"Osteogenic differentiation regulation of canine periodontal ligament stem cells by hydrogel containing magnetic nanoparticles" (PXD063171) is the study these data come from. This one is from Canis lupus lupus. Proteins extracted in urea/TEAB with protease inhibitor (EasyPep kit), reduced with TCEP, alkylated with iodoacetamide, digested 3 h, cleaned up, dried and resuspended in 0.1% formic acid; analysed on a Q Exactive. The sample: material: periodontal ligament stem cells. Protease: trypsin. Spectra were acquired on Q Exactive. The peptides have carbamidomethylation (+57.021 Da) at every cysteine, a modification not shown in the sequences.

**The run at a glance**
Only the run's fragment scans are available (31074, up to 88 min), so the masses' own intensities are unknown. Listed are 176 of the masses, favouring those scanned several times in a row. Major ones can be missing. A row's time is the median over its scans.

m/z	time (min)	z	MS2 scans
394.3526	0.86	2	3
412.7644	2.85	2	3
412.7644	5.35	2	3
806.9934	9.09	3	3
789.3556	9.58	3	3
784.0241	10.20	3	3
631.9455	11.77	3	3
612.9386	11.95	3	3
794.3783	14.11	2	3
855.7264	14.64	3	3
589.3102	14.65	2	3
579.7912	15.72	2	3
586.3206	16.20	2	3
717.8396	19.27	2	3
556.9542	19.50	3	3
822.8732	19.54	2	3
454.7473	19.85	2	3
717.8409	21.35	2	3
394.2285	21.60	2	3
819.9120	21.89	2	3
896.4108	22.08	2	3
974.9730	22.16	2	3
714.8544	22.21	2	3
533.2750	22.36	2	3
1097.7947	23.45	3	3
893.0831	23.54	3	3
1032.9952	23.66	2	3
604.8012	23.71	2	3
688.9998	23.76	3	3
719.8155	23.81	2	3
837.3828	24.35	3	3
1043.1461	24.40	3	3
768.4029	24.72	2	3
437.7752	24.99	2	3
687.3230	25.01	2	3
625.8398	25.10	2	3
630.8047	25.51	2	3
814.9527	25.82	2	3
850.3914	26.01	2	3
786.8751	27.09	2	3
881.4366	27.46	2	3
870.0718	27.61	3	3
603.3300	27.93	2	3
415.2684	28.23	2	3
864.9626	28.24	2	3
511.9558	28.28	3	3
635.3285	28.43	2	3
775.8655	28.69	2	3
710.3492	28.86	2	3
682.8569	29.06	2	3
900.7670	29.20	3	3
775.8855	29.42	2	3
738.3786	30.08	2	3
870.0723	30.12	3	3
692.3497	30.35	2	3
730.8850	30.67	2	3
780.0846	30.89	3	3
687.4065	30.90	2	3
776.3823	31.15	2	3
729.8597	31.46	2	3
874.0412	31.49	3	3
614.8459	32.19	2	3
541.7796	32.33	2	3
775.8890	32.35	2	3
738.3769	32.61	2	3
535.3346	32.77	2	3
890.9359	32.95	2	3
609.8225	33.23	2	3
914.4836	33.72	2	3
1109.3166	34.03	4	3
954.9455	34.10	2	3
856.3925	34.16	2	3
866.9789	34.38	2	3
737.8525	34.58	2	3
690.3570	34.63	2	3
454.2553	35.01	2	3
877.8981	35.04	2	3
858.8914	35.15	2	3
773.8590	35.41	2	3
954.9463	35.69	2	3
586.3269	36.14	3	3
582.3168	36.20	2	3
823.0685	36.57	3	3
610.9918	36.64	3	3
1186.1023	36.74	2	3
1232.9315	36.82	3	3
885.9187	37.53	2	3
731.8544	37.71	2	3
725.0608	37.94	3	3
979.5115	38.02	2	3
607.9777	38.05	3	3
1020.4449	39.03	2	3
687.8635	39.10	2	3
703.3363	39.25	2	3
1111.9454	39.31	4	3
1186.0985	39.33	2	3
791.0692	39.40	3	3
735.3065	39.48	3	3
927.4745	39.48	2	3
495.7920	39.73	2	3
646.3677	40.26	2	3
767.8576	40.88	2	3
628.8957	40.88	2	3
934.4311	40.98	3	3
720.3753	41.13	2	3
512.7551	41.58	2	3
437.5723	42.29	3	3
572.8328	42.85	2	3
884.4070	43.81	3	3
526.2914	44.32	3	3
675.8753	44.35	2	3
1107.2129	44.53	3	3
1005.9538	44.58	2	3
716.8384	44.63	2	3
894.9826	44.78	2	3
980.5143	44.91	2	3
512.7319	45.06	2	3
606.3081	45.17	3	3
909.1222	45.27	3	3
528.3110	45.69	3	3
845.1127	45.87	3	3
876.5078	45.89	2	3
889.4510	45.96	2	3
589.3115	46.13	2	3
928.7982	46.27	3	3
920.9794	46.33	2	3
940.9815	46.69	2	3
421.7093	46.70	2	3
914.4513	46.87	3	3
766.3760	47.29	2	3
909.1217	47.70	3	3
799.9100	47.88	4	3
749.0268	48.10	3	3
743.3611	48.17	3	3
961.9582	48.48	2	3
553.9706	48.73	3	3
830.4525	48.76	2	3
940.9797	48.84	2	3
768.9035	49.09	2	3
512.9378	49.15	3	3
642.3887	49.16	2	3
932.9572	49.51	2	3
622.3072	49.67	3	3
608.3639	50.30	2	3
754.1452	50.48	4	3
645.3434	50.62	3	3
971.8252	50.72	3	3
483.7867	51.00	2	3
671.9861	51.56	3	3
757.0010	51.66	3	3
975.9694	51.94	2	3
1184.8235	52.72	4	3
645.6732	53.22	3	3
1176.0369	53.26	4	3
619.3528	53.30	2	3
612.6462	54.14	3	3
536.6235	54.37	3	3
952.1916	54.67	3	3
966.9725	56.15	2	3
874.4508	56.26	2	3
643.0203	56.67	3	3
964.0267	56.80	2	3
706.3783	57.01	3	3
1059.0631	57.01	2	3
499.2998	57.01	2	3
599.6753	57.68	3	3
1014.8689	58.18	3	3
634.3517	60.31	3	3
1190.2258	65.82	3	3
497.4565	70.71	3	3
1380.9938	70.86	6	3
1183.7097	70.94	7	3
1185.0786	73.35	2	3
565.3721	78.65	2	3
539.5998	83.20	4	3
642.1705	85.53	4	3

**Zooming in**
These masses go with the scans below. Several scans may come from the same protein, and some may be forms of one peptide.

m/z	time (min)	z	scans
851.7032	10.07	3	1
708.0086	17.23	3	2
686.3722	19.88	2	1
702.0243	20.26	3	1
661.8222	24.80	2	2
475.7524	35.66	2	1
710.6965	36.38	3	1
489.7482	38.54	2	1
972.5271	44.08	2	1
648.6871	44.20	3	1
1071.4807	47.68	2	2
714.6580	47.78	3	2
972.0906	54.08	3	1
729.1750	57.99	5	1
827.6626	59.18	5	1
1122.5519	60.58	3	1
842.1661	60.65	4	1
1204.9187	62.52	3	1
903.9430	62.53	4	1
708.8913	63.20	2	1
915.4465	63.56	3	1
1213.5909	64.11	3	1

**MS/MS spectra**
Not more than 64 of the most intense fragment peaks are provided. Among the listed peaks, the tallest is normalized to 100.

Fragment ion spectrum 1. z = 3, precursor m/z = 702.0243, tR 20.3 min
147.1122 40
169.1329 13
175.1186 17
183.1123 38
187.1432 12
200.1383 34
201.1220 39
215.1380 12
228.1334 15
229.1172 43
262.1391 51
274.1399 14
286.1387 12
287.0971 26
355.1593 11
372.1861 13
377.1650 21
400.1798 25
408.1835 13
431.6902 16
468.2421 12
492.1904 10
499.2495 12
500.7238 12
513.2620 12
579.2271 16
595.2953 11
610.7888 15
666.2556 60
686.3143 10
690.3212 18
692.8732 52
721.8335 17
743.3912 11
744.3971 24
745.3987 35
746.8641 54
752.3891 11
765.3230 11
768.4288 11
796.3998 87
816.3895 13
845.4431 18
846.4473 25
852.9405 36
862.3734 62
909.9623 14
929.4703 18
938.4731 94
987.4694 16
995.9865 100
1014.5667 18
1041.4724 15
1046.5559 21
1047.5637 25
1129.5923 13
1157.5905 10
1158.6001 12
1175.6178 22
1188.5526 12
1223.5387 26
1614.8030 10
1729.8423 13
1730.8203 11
Best match: IDGNLVIRPYTPVSSDDDK, probability 0.99
Protein: NADH-cytochrome b5 reductase 3 (CYB5R3, Q0X0E5)
Fragment assignments: y1 at 147.1122, internal NL-CO at 200.1383, a2 at 201.1220, internal NL at 228.1334, b2 at 229.1172, y2 at 262.1391, internal VSS at 274.1399, b3 at 286.1387, internal DGN at 287.0971, a4 at 372.1861, y3 at 377.1650, b4 at 400.1798, y8++ at 431.6902, y4 at 492.1904, b5 at 513.2620, y5 at 579.2271, y6 at 666.2556, y12++ at 690.3212, y13++ at 746.8641, y7 at 765.3230, y14++ at 796.3998, y15++ at 852.9405, y8 at 862.3734, y16++ at 909.9623, y17-H2O++ at 929.4703, y17++ at 938.4731, y18-NH3++ at 987.4694, y18++ at 995.9865, y11 at 1223.5387

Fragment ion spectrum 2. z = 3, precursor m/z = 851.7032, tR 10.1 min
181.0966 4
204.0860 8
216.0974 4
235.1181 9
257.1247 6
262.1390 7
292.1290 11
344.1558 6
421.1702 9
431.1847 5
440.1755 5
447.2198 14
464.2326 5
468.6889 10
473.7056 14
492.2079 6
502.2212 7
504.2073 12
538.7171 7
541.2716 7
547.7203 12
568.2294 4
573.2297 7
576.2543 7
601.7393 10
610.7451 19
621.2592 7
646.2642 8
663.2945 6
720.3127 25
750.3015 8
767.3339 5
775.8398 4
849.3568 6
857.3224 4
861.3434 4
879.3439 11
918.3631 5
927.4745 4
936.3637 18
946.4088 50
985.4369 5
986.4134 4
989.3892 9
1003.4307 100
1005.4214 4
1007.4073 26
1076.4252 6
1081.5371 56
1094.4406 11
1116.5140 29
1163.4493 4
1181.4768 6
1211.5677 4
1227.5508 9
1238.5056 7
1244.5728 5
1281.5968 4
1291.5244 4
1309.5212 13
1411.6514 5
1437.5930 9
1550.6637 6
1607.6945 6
Best match: unidentified

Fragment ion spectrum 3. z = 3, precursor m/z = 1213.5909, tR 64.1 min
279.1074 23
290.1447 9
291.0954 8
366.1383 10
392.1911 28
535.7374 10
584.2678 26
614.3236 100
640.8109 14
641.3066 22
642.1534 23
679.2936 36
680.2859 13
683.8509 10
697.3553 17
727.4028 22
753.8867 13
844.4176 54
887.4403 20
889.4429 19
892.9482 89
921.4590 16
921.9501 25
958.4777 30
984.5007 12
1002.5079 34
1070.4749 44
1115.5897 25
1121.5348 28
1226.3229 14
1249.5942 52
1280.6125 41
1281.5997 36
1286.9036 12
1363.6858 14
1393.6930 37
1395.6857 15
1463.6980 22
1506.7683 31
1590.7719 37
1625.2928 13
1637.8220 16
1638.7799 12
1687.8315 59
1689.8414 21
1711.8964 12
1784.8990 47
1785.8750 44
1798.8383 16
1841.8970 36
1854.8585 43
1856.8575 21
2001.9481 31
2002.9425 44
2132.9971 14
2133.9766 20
Best match: [Delta:H(2)C(2)]-DHLPPPEEEPLILMCGPPPMIQYACLPNLDR, probability 0.65
Protein: NADH-cytochrome b5 reductase 3 (CYB5R3, Q0X0E5), if the peptide is right
Fragment assignments: b2 at 279.1074, y2 at 290.1447, b3 at 392.1911, b9++ at 535.7374, b10++ at 584.2678, y5 at 614.3236, b11++ at 640.8109, internal PPPEEE at 679.2936, b12++ at 697.3553, y6 at 727.4028, b13++ at 753.8867, y14++ at 844.4176, y7 at 887.4403, y15++ at 892.9482, y16++ at 921.4590, y8 at 958.4777, b9 at 1070.4749, y9 at 1121.5348, y10 at 1249.5942, b11 at 1280.6125, b12 at 1393.6930, b13 at 1506.7683, y13 at 1590.7719, b14 at 1637.8220, y14 at 1687.8315, y15 at 1784.8990, y16 at 1841.8970, b16 at 1854.8585, y17 at 2001.9481, y17 isotope at 2002.9425, y18 at 2132.9971

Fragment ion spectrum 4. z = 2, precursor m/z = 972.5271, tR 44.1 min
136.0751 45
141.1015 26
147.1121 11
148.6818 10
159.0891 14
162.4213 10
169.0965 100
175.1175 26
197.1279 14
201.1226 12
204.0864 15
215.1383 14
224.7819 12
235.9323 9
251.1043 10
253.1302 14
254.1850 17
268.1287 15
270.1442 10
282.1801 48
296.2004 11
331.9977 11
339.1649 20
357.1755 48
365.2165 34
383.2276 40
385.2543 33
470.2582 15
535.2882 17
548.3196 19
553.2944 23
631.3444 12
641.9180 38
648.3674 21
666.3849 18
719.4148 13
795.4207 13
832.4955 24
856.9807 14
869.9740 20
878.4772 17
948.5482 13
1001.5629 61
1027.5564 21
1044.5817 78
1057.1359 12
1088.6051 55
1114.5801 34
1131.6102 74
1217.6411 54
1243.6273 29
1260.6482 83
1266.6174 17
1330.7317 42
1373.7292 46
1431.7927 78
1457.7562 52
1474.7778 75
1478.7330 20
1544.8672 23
Best match: STPAITLESPDIK[Carbamyl]YPLR, probability 0.90
Protein: NADH-cytochrome b5 reductase 3 (CYB5R3, Q0X0E5)
Fragment assignments: imm Y at 136.0751, internal PA-CO at 141.1015, internal PA at 169.0965, y1 at 175.1175, internal IT-H2O at 197.1279, internal IT at 215.1383, b3-H2O at 268.1287, internal TPA at 270.1442, internal PAI at 282.1801, b4-H2O at 339.1649, b4 at 357.1755, internal TPAI at 383.2276, y3 at 385.2543, b5 at 470.2582, y4 at 548.3196, b6-H2O at 553.2944, b7-H2O at 666.3849, y5 at 719.4148, b8-H2O at 795.4207, y6 at 832.4955, y15-NH3++ at 869.9740, y15++ at 878.4772, y8-NH3 at 1027.5564, y8 at 1044.5817, y9-NH3 at 1114.5801, y9 at 1131.6102, y10-NH3 at 1243.6273, y10 at 1260.6482, y11 at 1373.7292, y12-NH3 at 1457.7562, y12 at 1474.7778

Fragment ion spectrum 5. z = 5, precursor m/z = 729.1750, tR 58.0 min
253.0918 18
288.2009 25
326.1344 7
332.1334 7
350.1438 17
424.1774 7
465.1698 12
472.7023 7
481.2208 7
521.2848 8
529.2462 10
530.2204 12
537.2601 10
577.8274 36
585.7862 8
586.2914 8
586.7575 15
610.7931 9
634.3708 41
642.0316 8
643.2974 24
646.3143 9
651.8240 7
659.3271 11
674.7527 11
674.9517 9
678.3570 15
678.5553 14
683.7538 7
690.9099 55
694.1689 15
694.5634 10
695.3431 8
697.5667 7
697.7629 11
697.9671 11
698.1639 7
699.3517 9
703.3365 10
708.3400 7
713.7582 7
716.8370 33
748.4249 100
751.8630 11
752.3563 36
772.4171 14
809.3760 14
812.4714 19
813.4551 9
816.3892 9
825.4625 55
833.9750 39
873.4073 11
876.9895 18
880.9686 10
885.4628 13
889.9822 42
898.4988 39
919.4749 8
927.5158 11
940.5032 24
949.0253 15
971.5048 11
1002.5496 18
Best match: DPHDPTVCHLLFANQTEK[Carbamyl]DILLRPELEELR, probability 0.90
Protein: NADH-cytochrome b5 reductase 3 (CYB5R3, Q0X0E5)
Fragment assignments: internal HD at 253.0918, y2 at 288.2009, b3-H2O at 332.1334, b3 at 350.1438, b4 at 465.1698, y8++ at 521.2848, b9++ at 530.2204, y9++ at 577.8274, b10++ at 586.7575, y10++ at 634.3708, b11++ at 643.2974, y11++ at 690.9099, b12++ at 716.8370, y12++ at 748.4249, b13++ at 752.3563, b14++ at 809.3760, y13-NH3++ at 825.4625, y13++ at 833.9750, b15++ at 873.4073, y7 at 885.4628, y14-NH3++ at 889.9822, y14++ at 898.4988, y15-NH3++ at 940.5032, y15++ at 949.0253

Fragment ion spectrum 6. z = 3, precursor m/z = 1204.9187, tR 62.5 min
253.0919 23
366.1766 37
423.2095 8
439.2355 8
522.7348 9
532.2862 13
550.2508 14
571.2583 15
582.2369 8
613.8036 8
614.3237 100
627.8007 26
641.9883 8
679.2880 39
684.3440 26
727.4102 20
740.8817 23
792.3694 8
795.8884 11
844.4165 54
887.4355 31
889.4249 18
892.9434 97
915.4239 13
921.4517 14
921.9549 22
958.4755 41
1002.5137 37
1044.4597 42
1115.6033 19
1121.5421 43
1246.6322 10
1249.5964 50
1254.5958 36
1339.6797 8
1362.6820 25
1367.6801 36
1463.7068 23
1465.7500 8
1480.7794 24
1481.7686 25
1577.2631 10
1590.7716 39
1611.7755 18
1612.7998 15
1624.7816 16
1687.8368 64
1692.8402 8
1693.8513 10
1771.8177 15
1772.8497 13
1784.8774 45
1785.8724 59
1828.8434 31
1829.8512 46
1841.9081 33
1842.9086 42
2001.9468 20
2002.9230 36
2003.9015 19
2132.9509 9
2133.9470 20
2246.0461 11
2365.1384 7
Best match: DHLPPPEEEPLILMCGPPPMIQYACLPNLDR, probability 0.99
Protein: NADH-cytochrome b5 reductase 3 (CYB5R3, Q0X0E5)
Fragment assignments: b2 at 253.0919, b3 at 366.1766, internal PPMI at 439.2355, b9++ at 522.7348, internal PPPEE at 550.2508, b10++ at 571.2583, internal PPEEE at 582.2369, y5 at 614.3237, b11++ at 627.8007, internal PPPEEE at 679.2880, b12++ at 684.3440, y6 at 727.4102, b13++ at 740.8817, y13++ at 795.8884, y14++ at 844.4165, y7 at 887.4355, y15++ at 892.9434, b8 at 915.4239, y16++ at 921.4517, y16++ isotope at 921.9549, y8 at 958.4755, b9 at 1044.4597, y9 at 1121.5421, y10 at 1249.5964, b11 at 1254.5958, a12 at 1339.6797, y11 at 1362.6820, b12 at 1367.6801, b13 at 1480.7794, y13 at 1590.7716, y14 at 1687.8368, b15 at 1771.8177, y15 at 1784.8774, y15 isotope at 1785.8724, b16 at 1828.8434, b16 isotope at 1829.8512, y16 at 1841.9081, y16 isotope at 1842.9086, y17 at 2001.9468, y18 at 2132.9509, y18 isotope at 2133.9470, y19 at 2246.0461

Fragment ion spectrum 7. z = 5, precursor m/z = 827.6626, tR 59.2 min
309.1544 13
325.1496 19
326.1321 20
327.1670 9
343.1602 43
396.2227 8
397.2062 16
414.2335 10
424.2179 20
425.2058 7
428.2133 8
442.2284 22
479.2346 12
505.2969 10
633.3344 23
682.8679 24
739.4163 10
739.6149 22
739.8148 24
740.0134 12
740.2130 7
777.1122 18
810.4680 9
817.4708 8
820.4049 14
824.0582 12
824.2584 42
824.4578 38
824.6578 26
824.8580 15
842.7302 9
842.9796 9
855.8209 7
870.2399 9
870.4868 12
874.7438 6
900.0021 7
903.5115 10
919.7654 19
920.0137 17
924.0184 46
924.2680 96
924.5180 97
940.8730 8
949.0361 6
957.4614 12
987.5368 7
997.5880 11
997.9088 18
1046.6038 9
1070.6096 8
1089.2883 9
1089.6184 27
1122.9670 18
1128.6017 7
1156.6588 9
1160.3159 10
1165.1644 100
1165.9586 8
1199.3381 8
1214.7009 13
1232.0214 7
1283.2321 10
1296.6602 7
Best match: QVDVPTQTGAFGILAAHVPTLQVLRPGLVVVHAEDGTISK, probability 0.90
Protein: ATP synthase F(1) complex subunit delta, mitochondrial (ATP5F1D, A0A8C0QPC2)
Fragment assignments: internal PTQ-H2O at 309.1544, b3-H2O at 325.1496, b3-NH3 at 326.1321, internal PTQ at 327.1670, b3 at 343.1602, a4 at 414.2335, b4-H2O at 424.2179, b4-NH3 at 425.2058, internal PTQT at 428.2133, b4 at 442.2284, y9++ at 479.2346, y5 at 505.2969, y22+++ at 777.1122, y8 at 820.4049, precursor-H2O^5 at 824.0582, precursor-NH3^5 at 824.2584, precursor-NH3^5 isotope at 824.4578, precursor-NH3^5 2nd isotope at 824.6578, precursor-NH3^5 3rd isotope at 824.8580, y24+++ at 855.8209, y27+++ at 940.8730, y9 at 957.4614, y30+++ at 1046.6038, y32+++ at 1089.2883, y32+++ isotope at 1089.6184, y33+++ at 1122.9670, y22-NH3++ at 1156.6588, y22++ at 1165.1644, y35+++ at 1199.3381, y23++ at 1214.7009, y24++ at 1283.2321, b13-H2O at 1296.6602

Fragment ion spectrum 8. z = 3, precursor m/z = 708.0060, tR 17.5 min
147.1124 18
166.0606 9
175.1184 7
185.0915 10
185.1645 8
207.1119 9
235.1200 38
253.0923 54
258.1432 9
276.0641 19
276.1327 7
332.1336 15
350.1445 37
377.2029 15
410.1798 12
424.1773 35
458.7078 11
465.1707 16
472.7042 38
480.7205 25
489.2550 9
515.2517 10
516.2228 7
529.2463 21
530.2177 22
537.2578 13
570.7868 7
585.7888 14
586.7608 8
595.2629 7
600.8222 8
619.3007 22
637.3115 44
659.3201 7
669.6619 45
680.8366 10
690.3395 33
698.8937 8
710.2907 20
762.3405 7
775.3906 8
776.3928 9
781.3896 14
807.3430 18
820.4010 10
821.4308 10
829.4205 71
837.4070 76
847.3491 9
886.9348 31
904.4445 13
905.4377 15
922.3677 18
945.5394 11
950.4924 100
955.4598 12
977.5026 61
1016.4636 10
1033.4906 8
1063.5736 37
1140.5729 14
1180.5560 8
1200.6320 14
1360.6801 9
Relative to scan 5, this peptide measures about 1519.84 Da lighter. The peaks in common include scan 5's b3, b4, b9++ and b10++.
Best match: DPHDPTVCHLLFANQTEK, probability 0.99
Protein: NADH-cytochrome b5 reductase 3 (CYB5R3, Q0X0E5)
Fragment assignments: y1 at 147.1124, a2 at 185.0915, internal PH at 235.1200, internal HD at 253.0923, y2-H2O at 258.1432, b3-H2O at 332.1336, b3 at 350.1445, y3 at 377.2029, b4 at 465.1707, b9++ at 530.2177, b10++ at 586.7608, internal PTVCH at 595.2629, y10++ at 600.8222, y5 at 619.3007, y16+++ at 637.3115, y17+++ at 669.6619, y11++ at 680.8366, y6 at 690.3395, b7 at 762.3405, y14++ at 829.4205, y7 at 837.4070, y15++ at 886.9348, b8 at 922.3677, y8 at 950.4924, y16++ at 955.4598, y9 at 1063.5736, y10 at 1200.6320

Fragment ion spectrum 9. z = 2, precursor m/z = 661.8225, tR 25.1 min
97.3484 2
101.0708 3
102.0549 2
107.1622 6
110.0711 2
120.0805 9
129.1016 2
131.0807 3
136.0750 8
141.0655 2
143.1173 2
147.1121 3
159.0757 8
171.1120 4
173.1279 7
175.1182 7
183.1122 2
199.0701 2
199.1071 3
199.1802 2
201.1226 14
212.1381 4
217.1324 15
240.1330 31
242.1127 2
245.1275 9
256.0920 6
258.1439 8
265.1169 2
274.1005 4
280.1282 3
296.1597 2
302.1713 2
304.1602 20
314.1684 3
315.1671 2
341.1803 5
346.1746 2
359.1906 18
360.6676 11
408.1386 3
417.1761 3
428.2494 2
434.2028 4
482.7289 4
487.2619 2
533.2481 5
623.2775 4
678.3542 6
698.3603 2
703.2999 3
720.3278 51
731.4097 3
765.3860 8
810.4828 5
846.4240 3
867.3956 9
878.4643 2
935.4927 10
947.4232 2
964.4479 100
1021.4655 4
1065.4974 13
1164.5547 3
Best match: GTVTPFPGFDER, probability 0.99
Protein: Annexin (A0A8C0SRS2)
Fragment assignments: imm E at 102.0549, imm F at 120.0805, a2 at 131.0807, b2-H2O at 141.0655, b2 at 159.0757, internal TP-CO at 171.1120, internal TV-CO at 173.1279, y1 at 175.1182, internal TV-H2O at 183.1122, internal TP at 199.1071, internal TV at 201.1226, internal PF-CO at 217.1324, b3-H2O at 240.1330, internal PF at 245.1275, b3 at 258.1439, internal TVT at 302.1713, y2 at 304.1602, b4-H2O at 341.1803, internal TPF at 346.1746, b4 at 359.1906, y6++ at 360.6676, internal PGFD at 417.1761, y7++ at 434.2028, y8++ at 482.7289, y9++ at 533.2481, y5 at 623.2775, y6-NH3 at 703.2999, y6 at 720.3278, y7 at 867.3956, y8-NH3 at 947.4232, y8 at 964.4479, y9 at 1065.4974, y10 at 1164.5547

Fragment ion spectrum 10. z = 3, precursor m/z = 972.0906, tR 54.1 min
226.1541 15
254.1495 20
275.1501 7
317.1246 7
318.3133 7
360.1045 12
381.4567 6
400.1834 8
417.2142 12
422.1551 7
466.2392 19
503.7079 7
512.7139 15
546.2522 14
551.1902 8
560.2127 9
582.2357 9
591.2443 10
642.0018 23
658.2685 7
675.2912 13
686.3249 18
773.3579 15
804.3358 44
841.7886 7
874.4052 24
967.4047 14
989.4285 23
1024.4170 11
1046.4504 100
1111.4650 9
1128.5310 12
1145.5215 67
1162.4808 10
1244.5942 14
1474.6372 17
Best match: [Delta:H(2)C(2)]-QVYEEEYGSSLEDDVVGDTSGYYQR, probability 0.90
Protein: Annexin (A0A8C0SRS2)
Fragment assignments: a2 at 226.1541, b2 at 254.1495, internal EDD at 360.1045, b3-NH3 at 400.1834, b3 at 417.2142, internal YEE at 422.1551, y3 at 466.2392, b4 at 546.2522, b5-NH3 at 658.2685, b5 at 675.2912, y5 at 686.3249, y6 at 773.3579, b6 at 804.3358, y7 at 874.4052, b7 at 967.4047, y8 at 989.4285, b8 at 1024.4170, y9 at 1046.4504, b9 at 1111.4650, y10 at 1145.5215, y11 at 1244.5942, y13 at 1474.6372

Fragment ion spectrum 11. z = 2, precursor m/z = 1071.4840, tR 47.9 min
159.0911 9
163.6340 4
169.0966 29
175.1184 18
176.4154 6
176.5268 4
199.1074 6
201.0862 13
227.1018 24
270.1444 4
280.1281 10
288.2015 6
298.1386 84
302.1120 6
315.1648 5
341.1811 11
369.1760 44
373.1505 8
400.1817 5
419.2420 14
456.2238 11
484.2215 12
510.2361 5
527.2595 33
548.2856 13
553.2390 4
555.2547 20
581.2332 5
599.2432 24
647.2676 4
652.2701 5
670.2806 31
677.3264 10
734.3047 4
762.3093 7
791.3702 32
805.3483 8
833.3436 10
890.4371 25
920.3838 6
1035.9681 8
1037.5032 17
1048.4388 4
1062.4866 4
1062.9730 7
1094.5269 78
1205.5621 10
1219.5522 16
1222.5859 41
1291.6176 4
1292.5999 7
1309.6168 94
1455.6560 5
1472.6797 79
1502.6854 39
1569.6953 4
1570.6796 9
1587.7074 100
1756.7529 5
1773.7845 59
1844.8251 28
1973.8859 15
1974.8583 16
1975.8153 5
Best match: APEAWDYSQGFVNEEMIR, probability 0.99
Protein: NADH-cytochrome b5 reductase 3 (CYB5R3, Q0X0E5)
Fragment assignments: imm W at 159.0911, b2 at 169.0966, y1 at 175.1184, internal PE-CO at 199.1074, internal EA at 201.0862, internal PE at 227.1018, a3 at 270.1444, b3-H2O at 280.1281, y2 at 288.2015, b3 at 298.1386, internal WD at 302.1120, a4 at 341.1811, b4 at 369.1760, internal AWD at 373.1505, y3 at 419.2420, internal PEAW at 484.2215, a5 at 527.2595, y4 at 548.2856, b5 at 555.2547, internal PEAWD at 599.2432, b6-H2O at 652.2701, b6 at 670.2806, y5 at 677.3264, internal PEAWDY at 762.3093, y6 at 791.3702, a7 at 805.3483, b7 at 833.3436, y7 at 890.4371, b8 at 920.3838, y17++ at 1035.9681, y8 at 1037.5032, b9 at 1048.4388, precursor-NH3++ at 1062.9730, y9 at 1094.5269, y10-NH3 at 1205.5621, y10 at 1222.5859, y11-H2O at 1291.6176, y11-NH3 at 1292.5999, y11 at 1309.6168, y12-NH3 at 1455.6560, y12 at 1472.6797, y13-H2O at 1569.6953, y13-NH3 at 1570.6796, y13 at 1587.7074, y14-NH3 at 1756.7529, y14 at 1773.7845, y15 at 1844.8251

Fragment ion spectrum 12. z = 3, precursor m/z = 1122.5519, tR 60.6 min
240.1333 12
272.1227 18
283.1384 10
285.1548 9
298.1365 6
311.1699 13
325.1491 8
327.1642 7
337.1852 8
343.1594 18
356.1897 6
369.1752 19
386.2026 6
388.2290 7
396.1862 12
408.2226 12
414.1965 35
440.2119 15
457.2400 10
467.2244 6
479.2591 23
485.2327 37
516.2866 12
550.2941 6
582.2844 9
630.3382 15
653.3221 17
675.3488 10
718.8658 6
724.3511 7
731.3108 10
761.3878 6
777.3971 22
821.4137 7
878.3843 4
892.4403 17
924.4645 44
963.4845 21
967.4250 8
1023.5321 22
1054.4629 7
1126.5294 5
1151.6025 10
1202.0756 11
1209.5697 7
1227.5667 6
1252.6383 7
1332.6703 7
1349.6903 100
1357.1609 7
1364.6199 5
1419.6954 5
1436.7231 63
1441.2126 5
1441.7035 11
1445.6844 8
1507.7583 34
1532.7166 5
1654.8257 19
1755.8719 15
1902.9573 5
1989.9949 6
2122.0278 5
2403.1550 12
Best match: AEAAAAPAPAAAPGQMSFTFASPTQVFFNGANVR, probability 0.99
Protein: ATP synthase F(1) complex subunit delta, mitochondrial (ATP5F1D, A0A8C0QPC2)
Fragment assignments: internal AAP at 240.1333, b3 at 272.1227, internal PGQ at 283.1384, internal ANV at 285.1548, internal AAAP at 311.1699, b4-H2O at 325.1491, internal PTQ at 327.1642, internal APAP at 337.1852, b4 at 343.1594, a5 at 386.2026, y3 at 388.2290, b5-H2O at 396.1862, internal PAPAA at 408.2226, b5 at 414.1965, a6 at 457.2400, b6-H2O at 467.2244, internal PAPAAA at 479.2591, b6 at 485.2327, y5 at 516.2866, b7 at 582.2844, b8 at 653.3221, y12++ at 675.3488, y13++ at 718.8658, y7 at 777.3971, b10 at 821.4137, b11 at 892.4403, y8 at 924.4645, b12 at 963.4845, y9 at 1023.5321, y22++ at 1202.0756, y11 at 1252.6383, y12-NH3 at 1332.6703, y12 at 1349.6903, y26++ at 1357.1609, y13-NH3 at 1419.6954, y13 at 1436.7231, y28++ at 1441.2126, y28++ isotope at 1441.7035, b17-H2O at 1445.6844, y14 at 1507.7583, y15 at 1654.8257, y16 at 1755.8719, y17 at 1902.9573, y22 at 2403.1550

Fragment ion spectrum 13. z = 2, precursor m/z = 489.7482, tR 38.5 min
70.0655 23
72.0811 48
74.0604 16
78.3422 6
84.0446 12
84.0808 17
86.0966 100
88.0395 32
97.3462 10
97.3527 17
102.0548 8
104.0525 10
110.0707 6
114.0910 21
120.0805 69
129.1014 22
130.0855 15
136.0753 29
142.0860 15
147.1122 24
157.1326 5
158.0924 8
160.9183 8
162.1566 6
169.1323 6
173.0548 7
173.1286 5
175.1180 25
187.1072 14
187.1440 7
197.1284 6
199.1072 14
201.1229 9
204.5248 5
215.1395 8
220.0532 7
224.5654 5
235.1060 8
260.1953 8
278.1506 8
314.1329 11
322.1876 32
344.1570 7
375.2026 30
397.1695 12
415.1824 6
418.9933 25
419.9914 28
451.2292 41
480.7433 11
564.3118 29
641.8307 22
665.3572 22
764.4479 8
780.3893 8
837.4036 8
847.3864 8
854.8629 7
Best match: [Formyl]-IGDTIEFR, probability 0.90
Protein: NADH-cytochrome b5 reductase 3 (CYB5R3, Q0X0E5)
Fragment assignments: imm T at 74.0604, imm E-H2O at 84.0446, imm L/I at 86.0966, imm D at 88.0395, imm E at 102.0548, a1 at 114.0910, imm F at 120.0805, b1 at 142.0860, y1-NH3 at 158.0924, internal GD at 173.0548, y1 at 175.1180, internal TI-CO at 187.1440, internal TI-H2O at 197.1284, b2 at 199.1072, internal TI at 215.1395, b3 at 314.1329, y2 at 322.1876, b4-H2O at 397.1695, b4 at 415.1824, y3 at 451.2292, precursor-H2O++ at 480.7433, y4 at 564.3118, y5 at 665.3572, y6 at 780.3893, y7 at 837.4036

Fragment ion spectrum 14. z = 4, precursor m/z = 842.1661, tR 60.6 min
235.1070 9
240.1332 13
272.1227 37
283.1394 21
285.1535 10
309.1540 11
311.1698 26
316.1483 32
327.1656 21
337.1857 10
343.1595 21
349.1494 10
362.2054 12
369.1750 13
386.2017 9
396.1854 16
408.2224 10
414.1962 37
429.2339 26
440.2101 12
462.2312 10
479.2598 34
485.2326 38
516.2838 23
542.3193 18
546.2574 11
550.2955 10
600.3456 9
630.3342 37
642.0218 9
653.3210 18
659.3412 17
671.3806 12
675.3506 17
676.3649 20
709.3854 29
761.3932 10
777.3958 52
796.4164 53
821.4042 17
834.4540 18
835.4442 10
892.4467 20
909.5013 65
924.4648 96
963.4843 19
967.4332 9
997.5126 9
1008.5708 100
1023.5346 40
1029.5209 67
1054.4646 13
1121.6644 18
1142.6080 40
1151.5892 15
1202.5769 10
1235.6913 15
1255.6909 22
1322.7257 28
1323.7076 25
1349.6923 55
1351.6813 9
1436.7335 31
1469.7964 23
Same neutral mass as scan 12, in a different charge state and at about the same time. The peaks in common include that scan's b12, y5, y7, y8, y9, y12, y12++ and y13.
Best match: AEAAAAPAPAAAPGQMSFTFASPTQVFFNGANVR, probability 0.90
Protein: ATP synthase F(1) complex subunit delta, mitochondrial (ATP5F1D, A0A8C0QPC2)
Fragment assignments: internal AAP at 240.1332, b3 at 272.1227, internal PGQ at 283.1394, internal ANV at 285.1535, internal PTQ-H2O at 309.1540, internal AAAP at 311.1698, internal PTQ at 327.1656, internal APAP at 337.1857, b4 at 343.1595, a5 at 386.2017, b5-H2O at 396.1854, internal PAPAA at 408.2224, b5 at 414.1962, internal PAPAAA at 479.2598, b6 at 485.2326, y5 at 516.2838, y6 at 630.3342, b8 at 653.3210, y12++ at 675.3506, y7 at 777.3958, b10 at 821.4042, b11 at 892.4467, y8 at 924.4648, b12 at 963.4843, y9 at 1023.5346, y10 at 1151.5892, y12 at 1349.6923, y13 at 1436.7335

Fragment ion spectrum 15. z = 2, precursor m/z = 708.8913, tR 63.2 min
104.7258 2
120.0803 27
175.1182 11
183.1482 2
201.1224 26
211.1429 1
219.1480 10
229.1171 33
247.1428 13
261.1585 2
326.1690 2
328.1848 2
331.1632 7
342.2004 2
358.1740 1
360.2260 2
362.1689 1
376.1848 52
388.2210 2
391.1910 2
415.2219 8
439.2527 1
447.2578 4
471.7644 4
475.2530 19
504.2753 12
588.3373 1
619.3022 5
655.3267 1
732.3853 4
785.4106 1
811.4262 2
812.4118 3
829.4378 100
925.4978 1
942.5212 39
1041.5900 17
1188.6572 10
Best match: DIFVLPLDLTDR, probability 0.99
Protein: Dehydrogenase/reductase 7 (DHRS7, A0A8C0PGT8)
Fragment assignments: imm F at 120.0803, y1 at 175.1182, internal LP-CO at 183.1482, a2 at 201.1224, internal LP at 211.1429, internal FV-CO at 219.1480, b2 at 229.1171, internal FV at 247.1428, internal IF at 261.1585, internal PLD at 326.1690, internal LDL at 342.2004, b3-H2O at 358.1740, internal IFV at 360.2260, b3 at 376.1848, y3 at 391.1910, y7++ at 415.2219, internal LPLD at 439.2527, a4 at 447.2578, y8++ at 471.7644, b4 at 475.2530, y4 at 504.2753, b5 at 588.3373, y5 at 619.3022, internal PLDLTD at 655.3267, y6 at 732.3853, y7-H2O at 811.4262, y7-NH3 at 812.4118, y7 at 829.4378, y8-NH3 at 925.4978, y8 at 942.5212, y9 at 1041.5900, y10 at 1188.6572

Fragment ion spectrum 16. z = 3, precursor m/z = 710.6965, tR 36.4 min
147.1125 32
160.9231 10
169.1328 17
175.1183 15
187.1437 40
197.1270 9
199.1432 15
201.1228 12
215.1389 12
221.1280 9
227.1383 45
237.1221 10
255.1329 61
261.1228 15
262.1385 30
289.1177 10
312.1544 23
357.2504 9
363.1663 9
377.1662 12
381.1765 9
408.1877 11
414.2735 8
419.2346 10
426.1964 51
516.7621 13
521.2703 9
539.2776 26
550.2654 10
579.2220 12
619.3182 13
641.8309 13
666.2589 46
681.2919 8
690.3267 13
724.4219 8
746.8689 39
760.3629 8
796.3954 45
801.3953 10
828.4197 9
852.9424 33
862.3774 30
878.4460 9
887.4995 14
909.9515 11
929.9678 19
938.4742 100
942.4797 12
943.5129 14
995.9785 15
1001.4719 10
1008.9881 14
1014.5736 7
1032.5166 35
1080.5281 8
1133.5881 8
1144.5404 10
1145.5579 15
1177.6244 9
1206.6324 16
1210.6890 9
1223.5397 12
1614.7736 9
Against scan 1, the neutral mass is about 26.02 Da heavier. The peaks in common include scan 1's y8, y11, y12++, y13++, y14++, y15++, y17++ and y18++. Moved by the same mass: that scan's b2 to 255.1329, b3 to 312.1544, b4 to 426.1964, b5 to 539.2776.
Best match: [Delta:H(2)C(2)]-IDGNLVIRPYTPVSSDDDK, probability 0.70
Protein: NADH-cytochrome b5 reductase 3 (CYB5R3, Q0X0E5), if the peptide is right
Fragment assignments: y1 at 147.1125, internal PV-CO at 169.1328, internal PV at 197.1270, a2 at 227.1383, b2-H2O at 237.1221, b2 at 255.1329, internal PY at 261.1228, y2 at 262.1385, b3 at 312.1544, y3 at 377.1662, b4-H2O at 408.1877, b4 at 426.1964, b5-H2O at 521.2703, b5 at 539.2776, y5 at 579.2220, y6 at 666.2589, y12++ at 690.3267, y13++ at 746.8689, y14++ at 796.3954, y15++ at 852.9424, y8 at 862.3774, y17-NH3++ at 929.9678, y17++ at 938.4742, y18++ at 995.9785, y11 at 1223.5397

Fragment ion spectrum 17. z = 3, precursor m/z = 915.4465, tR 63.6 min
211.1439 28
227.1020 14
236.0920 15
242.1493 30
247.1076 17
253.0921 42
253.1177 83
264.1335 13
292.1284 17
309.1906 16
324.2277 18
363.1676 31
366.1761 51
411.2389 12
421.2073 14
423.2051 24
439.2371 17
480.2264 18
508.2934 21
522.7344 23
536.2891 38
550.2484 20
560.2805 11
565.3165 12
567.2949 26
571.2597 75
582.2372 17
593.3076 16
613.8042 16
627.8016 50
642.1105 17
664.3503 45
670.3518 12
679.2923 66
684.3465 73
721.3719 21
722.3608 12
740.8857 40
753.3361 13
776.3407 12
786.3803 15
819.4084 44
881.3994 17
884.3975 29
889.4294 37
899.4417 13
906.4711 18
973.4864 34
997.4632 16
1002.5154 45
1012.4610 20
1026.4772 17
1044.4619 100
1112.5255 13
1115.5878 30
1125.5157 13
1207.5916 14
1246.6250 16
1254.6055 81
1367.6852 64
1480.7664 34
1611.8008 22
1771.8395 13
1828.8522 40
Against scan 6, the neutral mass is about 868.42 Da lighter. Recurring here: that scan's b11, b11++, b12, b12++, b13, b13++, b15 and b16. Shifted by that mass: scan 6's y9 to 253.1177 (y2 here), y13 to 722.3608 (y6 here), y14 to 819.4084 (y7 here), y16 to 973.4864 (y9 here).
Best match: DHLPPPEEEPLILMCGPPPMIQYA, probability 0.99
Protein: NADH-cytochrome b5 reductase 3 (CYB5R3, Q0X0E5)
Fragment assignments: internal LP at 211.1439, internal PE at 227.1020, internal IQ at 242.1493, b2 at 253.0921, y2 at 253.1177, internal QY-CO at 264.1335, internal QY at 292.1284, internal PLI at 324.2277, y3-H2O at 363.1676, b3 at 366.1761, internal PPPE at 421.2073, internal PPPM at 423.2051, internal PPMI at 439.2371, b9++ at 522.7344, internal PPPMI at 536.2891, internal PPPEE at 550.2484, b5 at 560.2805, internal PPMIQ at 567.2949, b10++ at 571.2597, internal PPEEE at 582.2372, b11++ at 627.8016, internal PPPMIQ at 664.3503, internal PPPEEE at 679.2923, b12++ at 684.3465, y6 at 722.3608, b13++ at 740.8857, b7 at 786.3803, y7 at 819.4084, y8-NH3 at 899.4417, y9 at 973.4864, b9 at 1044.4619, b11 at 1254.6055, b12 at 1367.6852, b13 at 1480.7664, b14 at 1611.8008, b15 at 1771.8395, b16 at 1828.8522

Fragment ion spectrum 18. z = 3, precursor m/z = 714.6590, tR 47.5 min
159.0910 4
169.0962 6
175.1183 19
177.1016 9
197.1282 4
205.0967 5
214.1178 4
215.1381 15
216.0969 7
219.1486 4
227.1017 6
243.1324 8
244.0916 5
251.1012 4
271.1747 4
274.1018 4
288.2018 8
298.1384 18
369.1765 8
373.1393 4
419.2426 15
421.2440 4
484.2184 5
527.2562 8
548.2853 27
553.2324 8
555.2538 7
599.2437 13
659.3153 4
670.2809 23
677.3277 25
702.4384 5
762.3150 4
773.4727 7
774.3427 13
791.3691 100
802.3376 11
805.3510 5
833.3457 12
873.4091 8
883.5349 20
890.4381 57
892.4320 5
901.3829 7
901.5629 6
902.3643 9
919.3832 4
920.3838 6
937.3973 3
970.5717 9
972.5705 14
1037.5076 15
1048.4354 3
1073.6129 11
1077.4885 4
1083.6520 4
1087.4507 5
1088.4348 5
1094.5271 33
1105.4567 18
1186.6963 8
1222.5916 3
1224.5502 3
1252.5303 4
The same neutral mass as scan 11, at another charge and at about the same time. The peaks in common include scan 11's y3, y4, y5, y6, y7, y8, y9 and y10.
Best match: APEAWDYSQGFVNEEMIR, probability 0.99
Protein: NADH-cytochrome b5 reductase 3 (CYB5R3, Q0X0E5)
Fragment assignments: imm W at 159.0910, b2 at 169.0962, y1 at 175.1183, internal GF-CO at 177.1016, internal GF at 205.0967, internal VN at 214.1178, internal SQ at 216.0969, internal PE at 227.1017, internal NE at 244.0916, internal YS at 251.1012, y2-NH3 at 271.1747, y2 at 288.2018, b3 at 298.1384, b4 at 369.1765, y3 at 419.2426, internal PEAW at 484.2184, a5 at 527.2562, y4 at 548.2853, b5 at 555.2538, internal PEAWD at 599.2437, y5-H2O at 659.3153, b6 at 670.2809, y5 at 677.3277, y6-NH3 at 774.3427, y6 at 791.3691, a7 at 805.3510, b7 at 833.3457, y7-NH3 at 873.4091, y7 at 890.4381, b8-H2O at 902.3643, b8 at 920.3838, y8 at 1037.5076, b9 at 1048.4354, b10-H2O at 1087.4507, b10-NH3 at 1088.4348, y9 at 1094.5271, b10 at 1105.4567, y10 at 1222.5916, b11 at 1252.5303

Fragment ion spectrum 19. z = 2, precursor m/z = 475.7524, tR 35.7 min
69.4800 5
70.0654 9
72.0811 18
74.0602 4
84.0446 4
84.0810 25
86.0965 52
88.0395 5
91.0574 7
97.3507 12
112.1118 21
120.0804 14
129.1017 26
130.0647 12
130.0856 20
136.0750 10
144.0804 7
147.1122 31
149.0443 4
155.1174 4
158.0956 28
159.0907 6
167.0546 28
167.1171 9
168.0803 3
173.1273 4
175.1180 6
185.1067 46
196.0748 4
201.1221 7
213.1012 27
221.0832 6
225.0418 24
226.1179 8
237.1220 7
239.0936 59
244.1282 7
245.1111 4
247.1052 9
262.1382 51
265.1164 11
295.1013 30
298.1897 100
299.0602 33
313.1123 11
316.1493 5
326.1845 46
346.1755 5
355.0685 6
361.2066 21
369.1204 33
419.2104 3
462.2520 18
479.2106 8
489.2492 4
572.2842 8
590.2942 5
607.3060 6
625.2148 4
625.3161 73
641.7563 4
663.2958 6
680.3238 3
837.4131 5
Best match: no confident match

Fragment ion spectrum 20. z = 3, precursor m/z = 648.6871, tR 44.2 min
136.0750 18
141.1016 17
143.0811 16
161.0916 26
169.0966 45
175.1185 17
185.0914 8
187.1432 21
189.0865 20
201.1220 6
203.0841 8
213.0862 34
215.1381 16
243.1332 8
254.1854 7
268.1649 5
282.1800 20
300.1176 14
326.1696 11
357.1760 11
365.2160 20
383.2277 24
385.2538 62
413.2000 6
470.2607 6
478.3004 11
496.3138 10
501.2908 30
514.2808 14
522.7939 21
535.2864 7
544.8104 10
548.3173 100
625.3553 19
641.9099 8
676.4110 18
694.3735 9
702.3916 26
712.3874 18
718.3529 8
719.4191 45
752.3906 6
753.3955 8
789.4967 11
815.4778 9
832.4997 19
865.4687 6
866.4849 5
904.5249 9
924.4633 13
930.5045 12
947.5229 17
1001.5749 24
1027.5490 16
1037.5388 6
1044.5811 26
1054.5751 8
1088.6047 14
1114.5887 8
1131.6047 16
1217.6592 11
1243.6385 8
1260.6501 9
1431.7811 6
The same neutral mass as scan 4, at another charge and at about the same time. The peaks in common include scan 4's y1, y3, y4, y5, y6, y8, y9 and y10.
Best match: STPAITLESPDIK[Carbamyl]YPLR, probability 0.90
Protein: NADH-cytochrome b5 reductase 3 (CYB5R3, Q0X0E5)
Fragment assignments: imm Y at 136.0750, internal PA-CO at 141.1016, a2 at 161.0916, internal PA at 169.0966, y1 at 175.1185, internal SP at 185.0914, internal IT-CO at 187.1432, b2 at 189.0865, internal PD at 213.0862, internal IT at 215.1381, internal LE at 243.1332, internal PAI at 282.1800, internal SPD at 300.1176, internal PDI at 326.1696, b4 at 357.1760, internal TPAI at 383.2277, y3 at 385.2538, internal SPDI at 413.2000, b5 at 470.2607, internal PAITL at 496.3138, y8-NH3++ at 514.2808, y8++ at 522.7939, y4 at 548.3173, internal PAITLE at 625.3553, y5-NH3 at 702.3916, y5 at 719.4191, y6-NH3 at 815.4778, y6 at 832.4997, y7-NH3 at 930.5045, y7 at 947.5229, y8-NH3 at 1027.5490, y8 at 1044.5811, y9-NH3 at 1114.5887, y9 at 1131.6047, y10-NH3 at 1243.6385, y10 at 1260.6501

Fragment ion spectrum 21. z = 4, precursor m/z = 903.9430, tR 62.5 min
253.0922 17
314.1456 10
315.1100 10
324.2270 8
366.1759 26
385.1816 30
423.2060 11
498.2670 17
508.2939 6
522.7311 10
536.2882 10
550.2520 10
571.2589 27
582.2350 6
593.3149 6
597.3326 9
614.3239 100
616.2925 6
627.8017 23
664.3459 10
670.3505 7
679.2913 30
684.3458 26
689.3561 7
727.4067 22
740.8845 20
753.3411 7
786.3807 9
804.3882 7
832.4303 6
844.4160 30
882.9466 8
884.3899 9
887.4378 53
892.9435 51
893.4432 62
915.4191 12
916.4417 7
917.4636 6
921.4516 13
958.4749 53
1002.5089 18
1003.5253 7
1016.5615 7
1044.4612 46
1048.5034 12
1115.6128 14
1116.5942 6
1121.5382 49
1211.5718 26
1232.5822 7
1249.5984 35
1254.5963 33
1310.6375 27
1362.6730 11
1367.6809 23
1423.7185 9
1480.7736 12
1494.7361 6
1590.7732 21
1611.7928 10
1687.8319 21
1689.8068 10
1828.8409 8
Same neutral mass as scan 6, at another charge and at about the same time. Shared peaks include that scan's y9, y10, y11, y13, y14, y14++, y15++ and y16++.
Best match: DHLPPPEEEPLILMCGPPPMIQYACLPNLDR, probability 0.99
Protein: NADH-cytochrome b5 reductase 3 (CYB5R3, Q0X0E5)
Fragment assignments: b2 at 253.0922, internal CGP at 315.1100, internal PLI at 324.2270, b3 at 366.1759, internal PPPM at 423.2060, b9++ at 522.7311, internal PPPMI at 536.2882, internal PPPEE at 550.2520, b10++ at 571.2589, internal PPEEE at 582.2350, y5 at 614.3239, y10-H2O++ at 616.2925, b11++ at 627.8017, internal PPPMIQ at 664.3459, internal PPPEEE at 679.2913, b12++ at 684.3458, y6 at 727.4067, b13++ at 740.8845, b7 at 786.3807, y14++ at 844.4160, y7 at 887.4378, y15++ at 892.9435, y15++ isotope at 893.4432, b8 at 915.4191, y16++ at 921.4516, y8 at 958.4749, b9 at 1044.4612, y9 at 1121.5382, y10 at 1249.5984, b11 at 1254.5963, y11 at 1362.6730, b12 at 1367.6809, b13 at 1480.7736, y13 at 1590.7732, b14 at 1611.7928, y14 at 1687.8319, b16 at 1828.8409

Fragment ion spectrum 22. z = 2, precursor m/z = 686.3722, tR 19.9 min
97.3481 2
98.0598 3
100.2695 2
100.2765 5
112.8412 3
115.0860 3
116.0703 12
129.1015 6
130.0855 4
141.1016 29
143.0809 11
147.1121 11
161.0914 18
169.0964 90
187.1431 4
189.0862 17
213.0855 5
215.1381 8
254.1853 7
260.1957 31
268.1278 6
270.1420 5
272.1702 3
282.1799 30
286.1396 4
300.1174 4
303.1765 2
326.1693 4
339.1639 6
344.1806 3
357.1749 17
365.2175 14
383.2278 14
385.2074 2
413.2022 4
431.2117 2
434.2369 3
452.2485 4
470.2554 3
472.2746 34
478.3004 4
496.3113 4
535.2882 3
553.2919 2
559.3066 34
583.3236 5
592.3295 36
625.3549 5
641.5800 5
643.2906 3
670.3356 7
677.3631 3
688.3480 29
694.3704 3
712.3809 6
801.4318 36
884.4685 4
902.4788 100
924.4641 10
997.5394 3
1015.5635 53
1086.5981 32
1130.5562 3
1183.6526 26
Relative to scan 20, the neutral mass is about 572.31 Da lighter. Shared peaks include that scan's b2, b4 and b5. Shifted by that mass: that scan's y5 to 147.1121 (y1 here), y6 to 260.1957 (y2 here), y8 to 472.2746 (y4 here), y9 to 559.3066 (y5 here), y10 to 688.3480 (y6 here).
Best match: STPAITLESPDIK, probability 0.99
Protein: NADH-cytochrome b5 reductase 3 (CYB5R3, Q0X0E5)
Fragment assignments: y1-H2O at 129.1015, y1-NH3 at 130.0855, internal PA-CO at 141.1016, y1 at 147.1121, a2 at 161.0914, internal PA at 169.0964, internal IT-CO at 187.1431, b2 at 189.0862, internal PD at 213.0855, internal IT at 215.1381, y2 at 260.1957, b3-H2O at 268.1278, internal TPA at 270.1420, internal PAI at 282.1799, b3 at 286.1396, internal SPD at 300.1174, internal PDI at 326.1693, b4-H2O at 339.1639, internal TLE at 344.1806, b4 at 357.1749, internal TPAI at 383.2278, internal SPDI at 413.2022, internal TLES at 431.2117, b5-H2O at 452.2485, b5 at 470.2554, y4 at 472.2746, internal PAITL at 496.3113, y10-NH3++ at 535.2882, b6-H2O at 553.2919, y5 at 559.3066, y11-H2O++ at 583.3236, y11++ at 592.3295, internal PAITLE at 625.3549, y6-H2O at 670.3356, precursor-H2O++ at 677.3631, y6 at 688.3480, y7 at 801.4318, y8-H2O at 884.4685, y8 at 902.4788, y9 at 1015.5635, y10 at 1086.5981, y11 at 1183.6526

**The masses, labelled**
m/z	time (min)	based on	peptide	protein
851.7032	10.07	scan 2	unknown	-
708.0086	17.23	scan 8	DPHDPTVCHLLFANQTEK	CYB5R3
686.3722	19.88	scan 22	STPAITLESPDIK	CYB5R3
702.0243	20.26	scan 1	IDGNLVIRPYTPVSSDDDK	CYB5R3
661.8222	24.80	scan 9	GTVTPFPGFDER	Annexin (A0A8C0SRS2)
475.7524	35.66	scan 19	unknown	-
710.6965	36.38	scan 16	[Delta:H(2)C(2)]-IDGNLVIRPYTPVSSDDDK (uncertain)	CYB5R3, if the peptide is right
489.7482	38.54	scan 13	[Formyl]-IGDTIEFR	CYB5R3
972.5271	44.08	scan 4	STPAITLESPDIK[Carbamyl]YPLR	CYB5R3
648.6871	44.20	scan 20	STPAITLESPDIK[Carbamyl]YPLR	CYB5R3
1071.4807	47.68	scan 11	APEAWDYSQGFVNEEMIR	CYB5R3
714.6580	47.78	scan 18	APEAWDYSQGFVNEEMIR	CYB5R3
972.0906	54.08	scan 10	[Delta:H(2)C(2)]-QVYEEEYGSSLEDDVVGDTSGYYQR	Annexin (A0A8C0SRS2)
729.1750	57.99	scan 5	DPHDPTVCHLLFANQTEK[Carbamyl]DILLRPELEELR	CYB5R3
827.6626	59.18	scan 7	QVDVPTQTGAFGILAAHVPTLQVLRPGLVVVHAEDGTISK	ATP5F1D
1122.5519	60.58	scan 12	AEAAAAPAPAAAPGQMSFTFASPTQVFFNGANVR	ATP5F1D
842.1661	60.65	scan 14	AEAAAAPAPAAAPGQMSFTFASPTQVFFNGANVR	ATP5F1D
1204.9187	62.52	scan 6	DHLPPPEEEPLILMCGPPPMIQYACLPNLDR	CYB5R3
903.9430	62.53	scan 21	DHLPPPEEEPLILMCGPPPMIQYACLPNLDR	CYB5R3
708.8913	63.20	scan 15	DIFVLPLDLTDR	DHRS7
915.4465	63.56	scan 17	DHLPPPEEEPLILMCGPPPMIQYA	CYB5R3
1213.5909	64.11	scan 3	[Delta:H(2)C(2)]-DHLPPPEEEPLILMCGPPPMIQYACLPNLDR (uncertain)	CYB5R3, if the peptide is right

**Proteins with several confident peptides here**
- Scans 1, 4, 5, 6, 8, 11, 13, 17, 18, 20, 21 and 22: 9 peptides of NADH-cytochrome b5 reductase 3 (CYB5R3, Q0X0E5). These scans cover residues 30-46, 85-103, 136-143, 197-226 and 242-290 of its 301 residues. Scans 3 and 16 may belong here too.
- Scans 7, 12 and 14: 2 peptides of ATP synthase F(1) complex subunit delta, mitochondrial (ATP5F1D, A0A8C0QPC2). These scans cover residues 23-96 of its 168 residues.
- Scans 9 and 10: 2 peptides of Annexin (A0A8C0SRS2). These scans cover residues 288-299 and 408-432 of its 602 residues.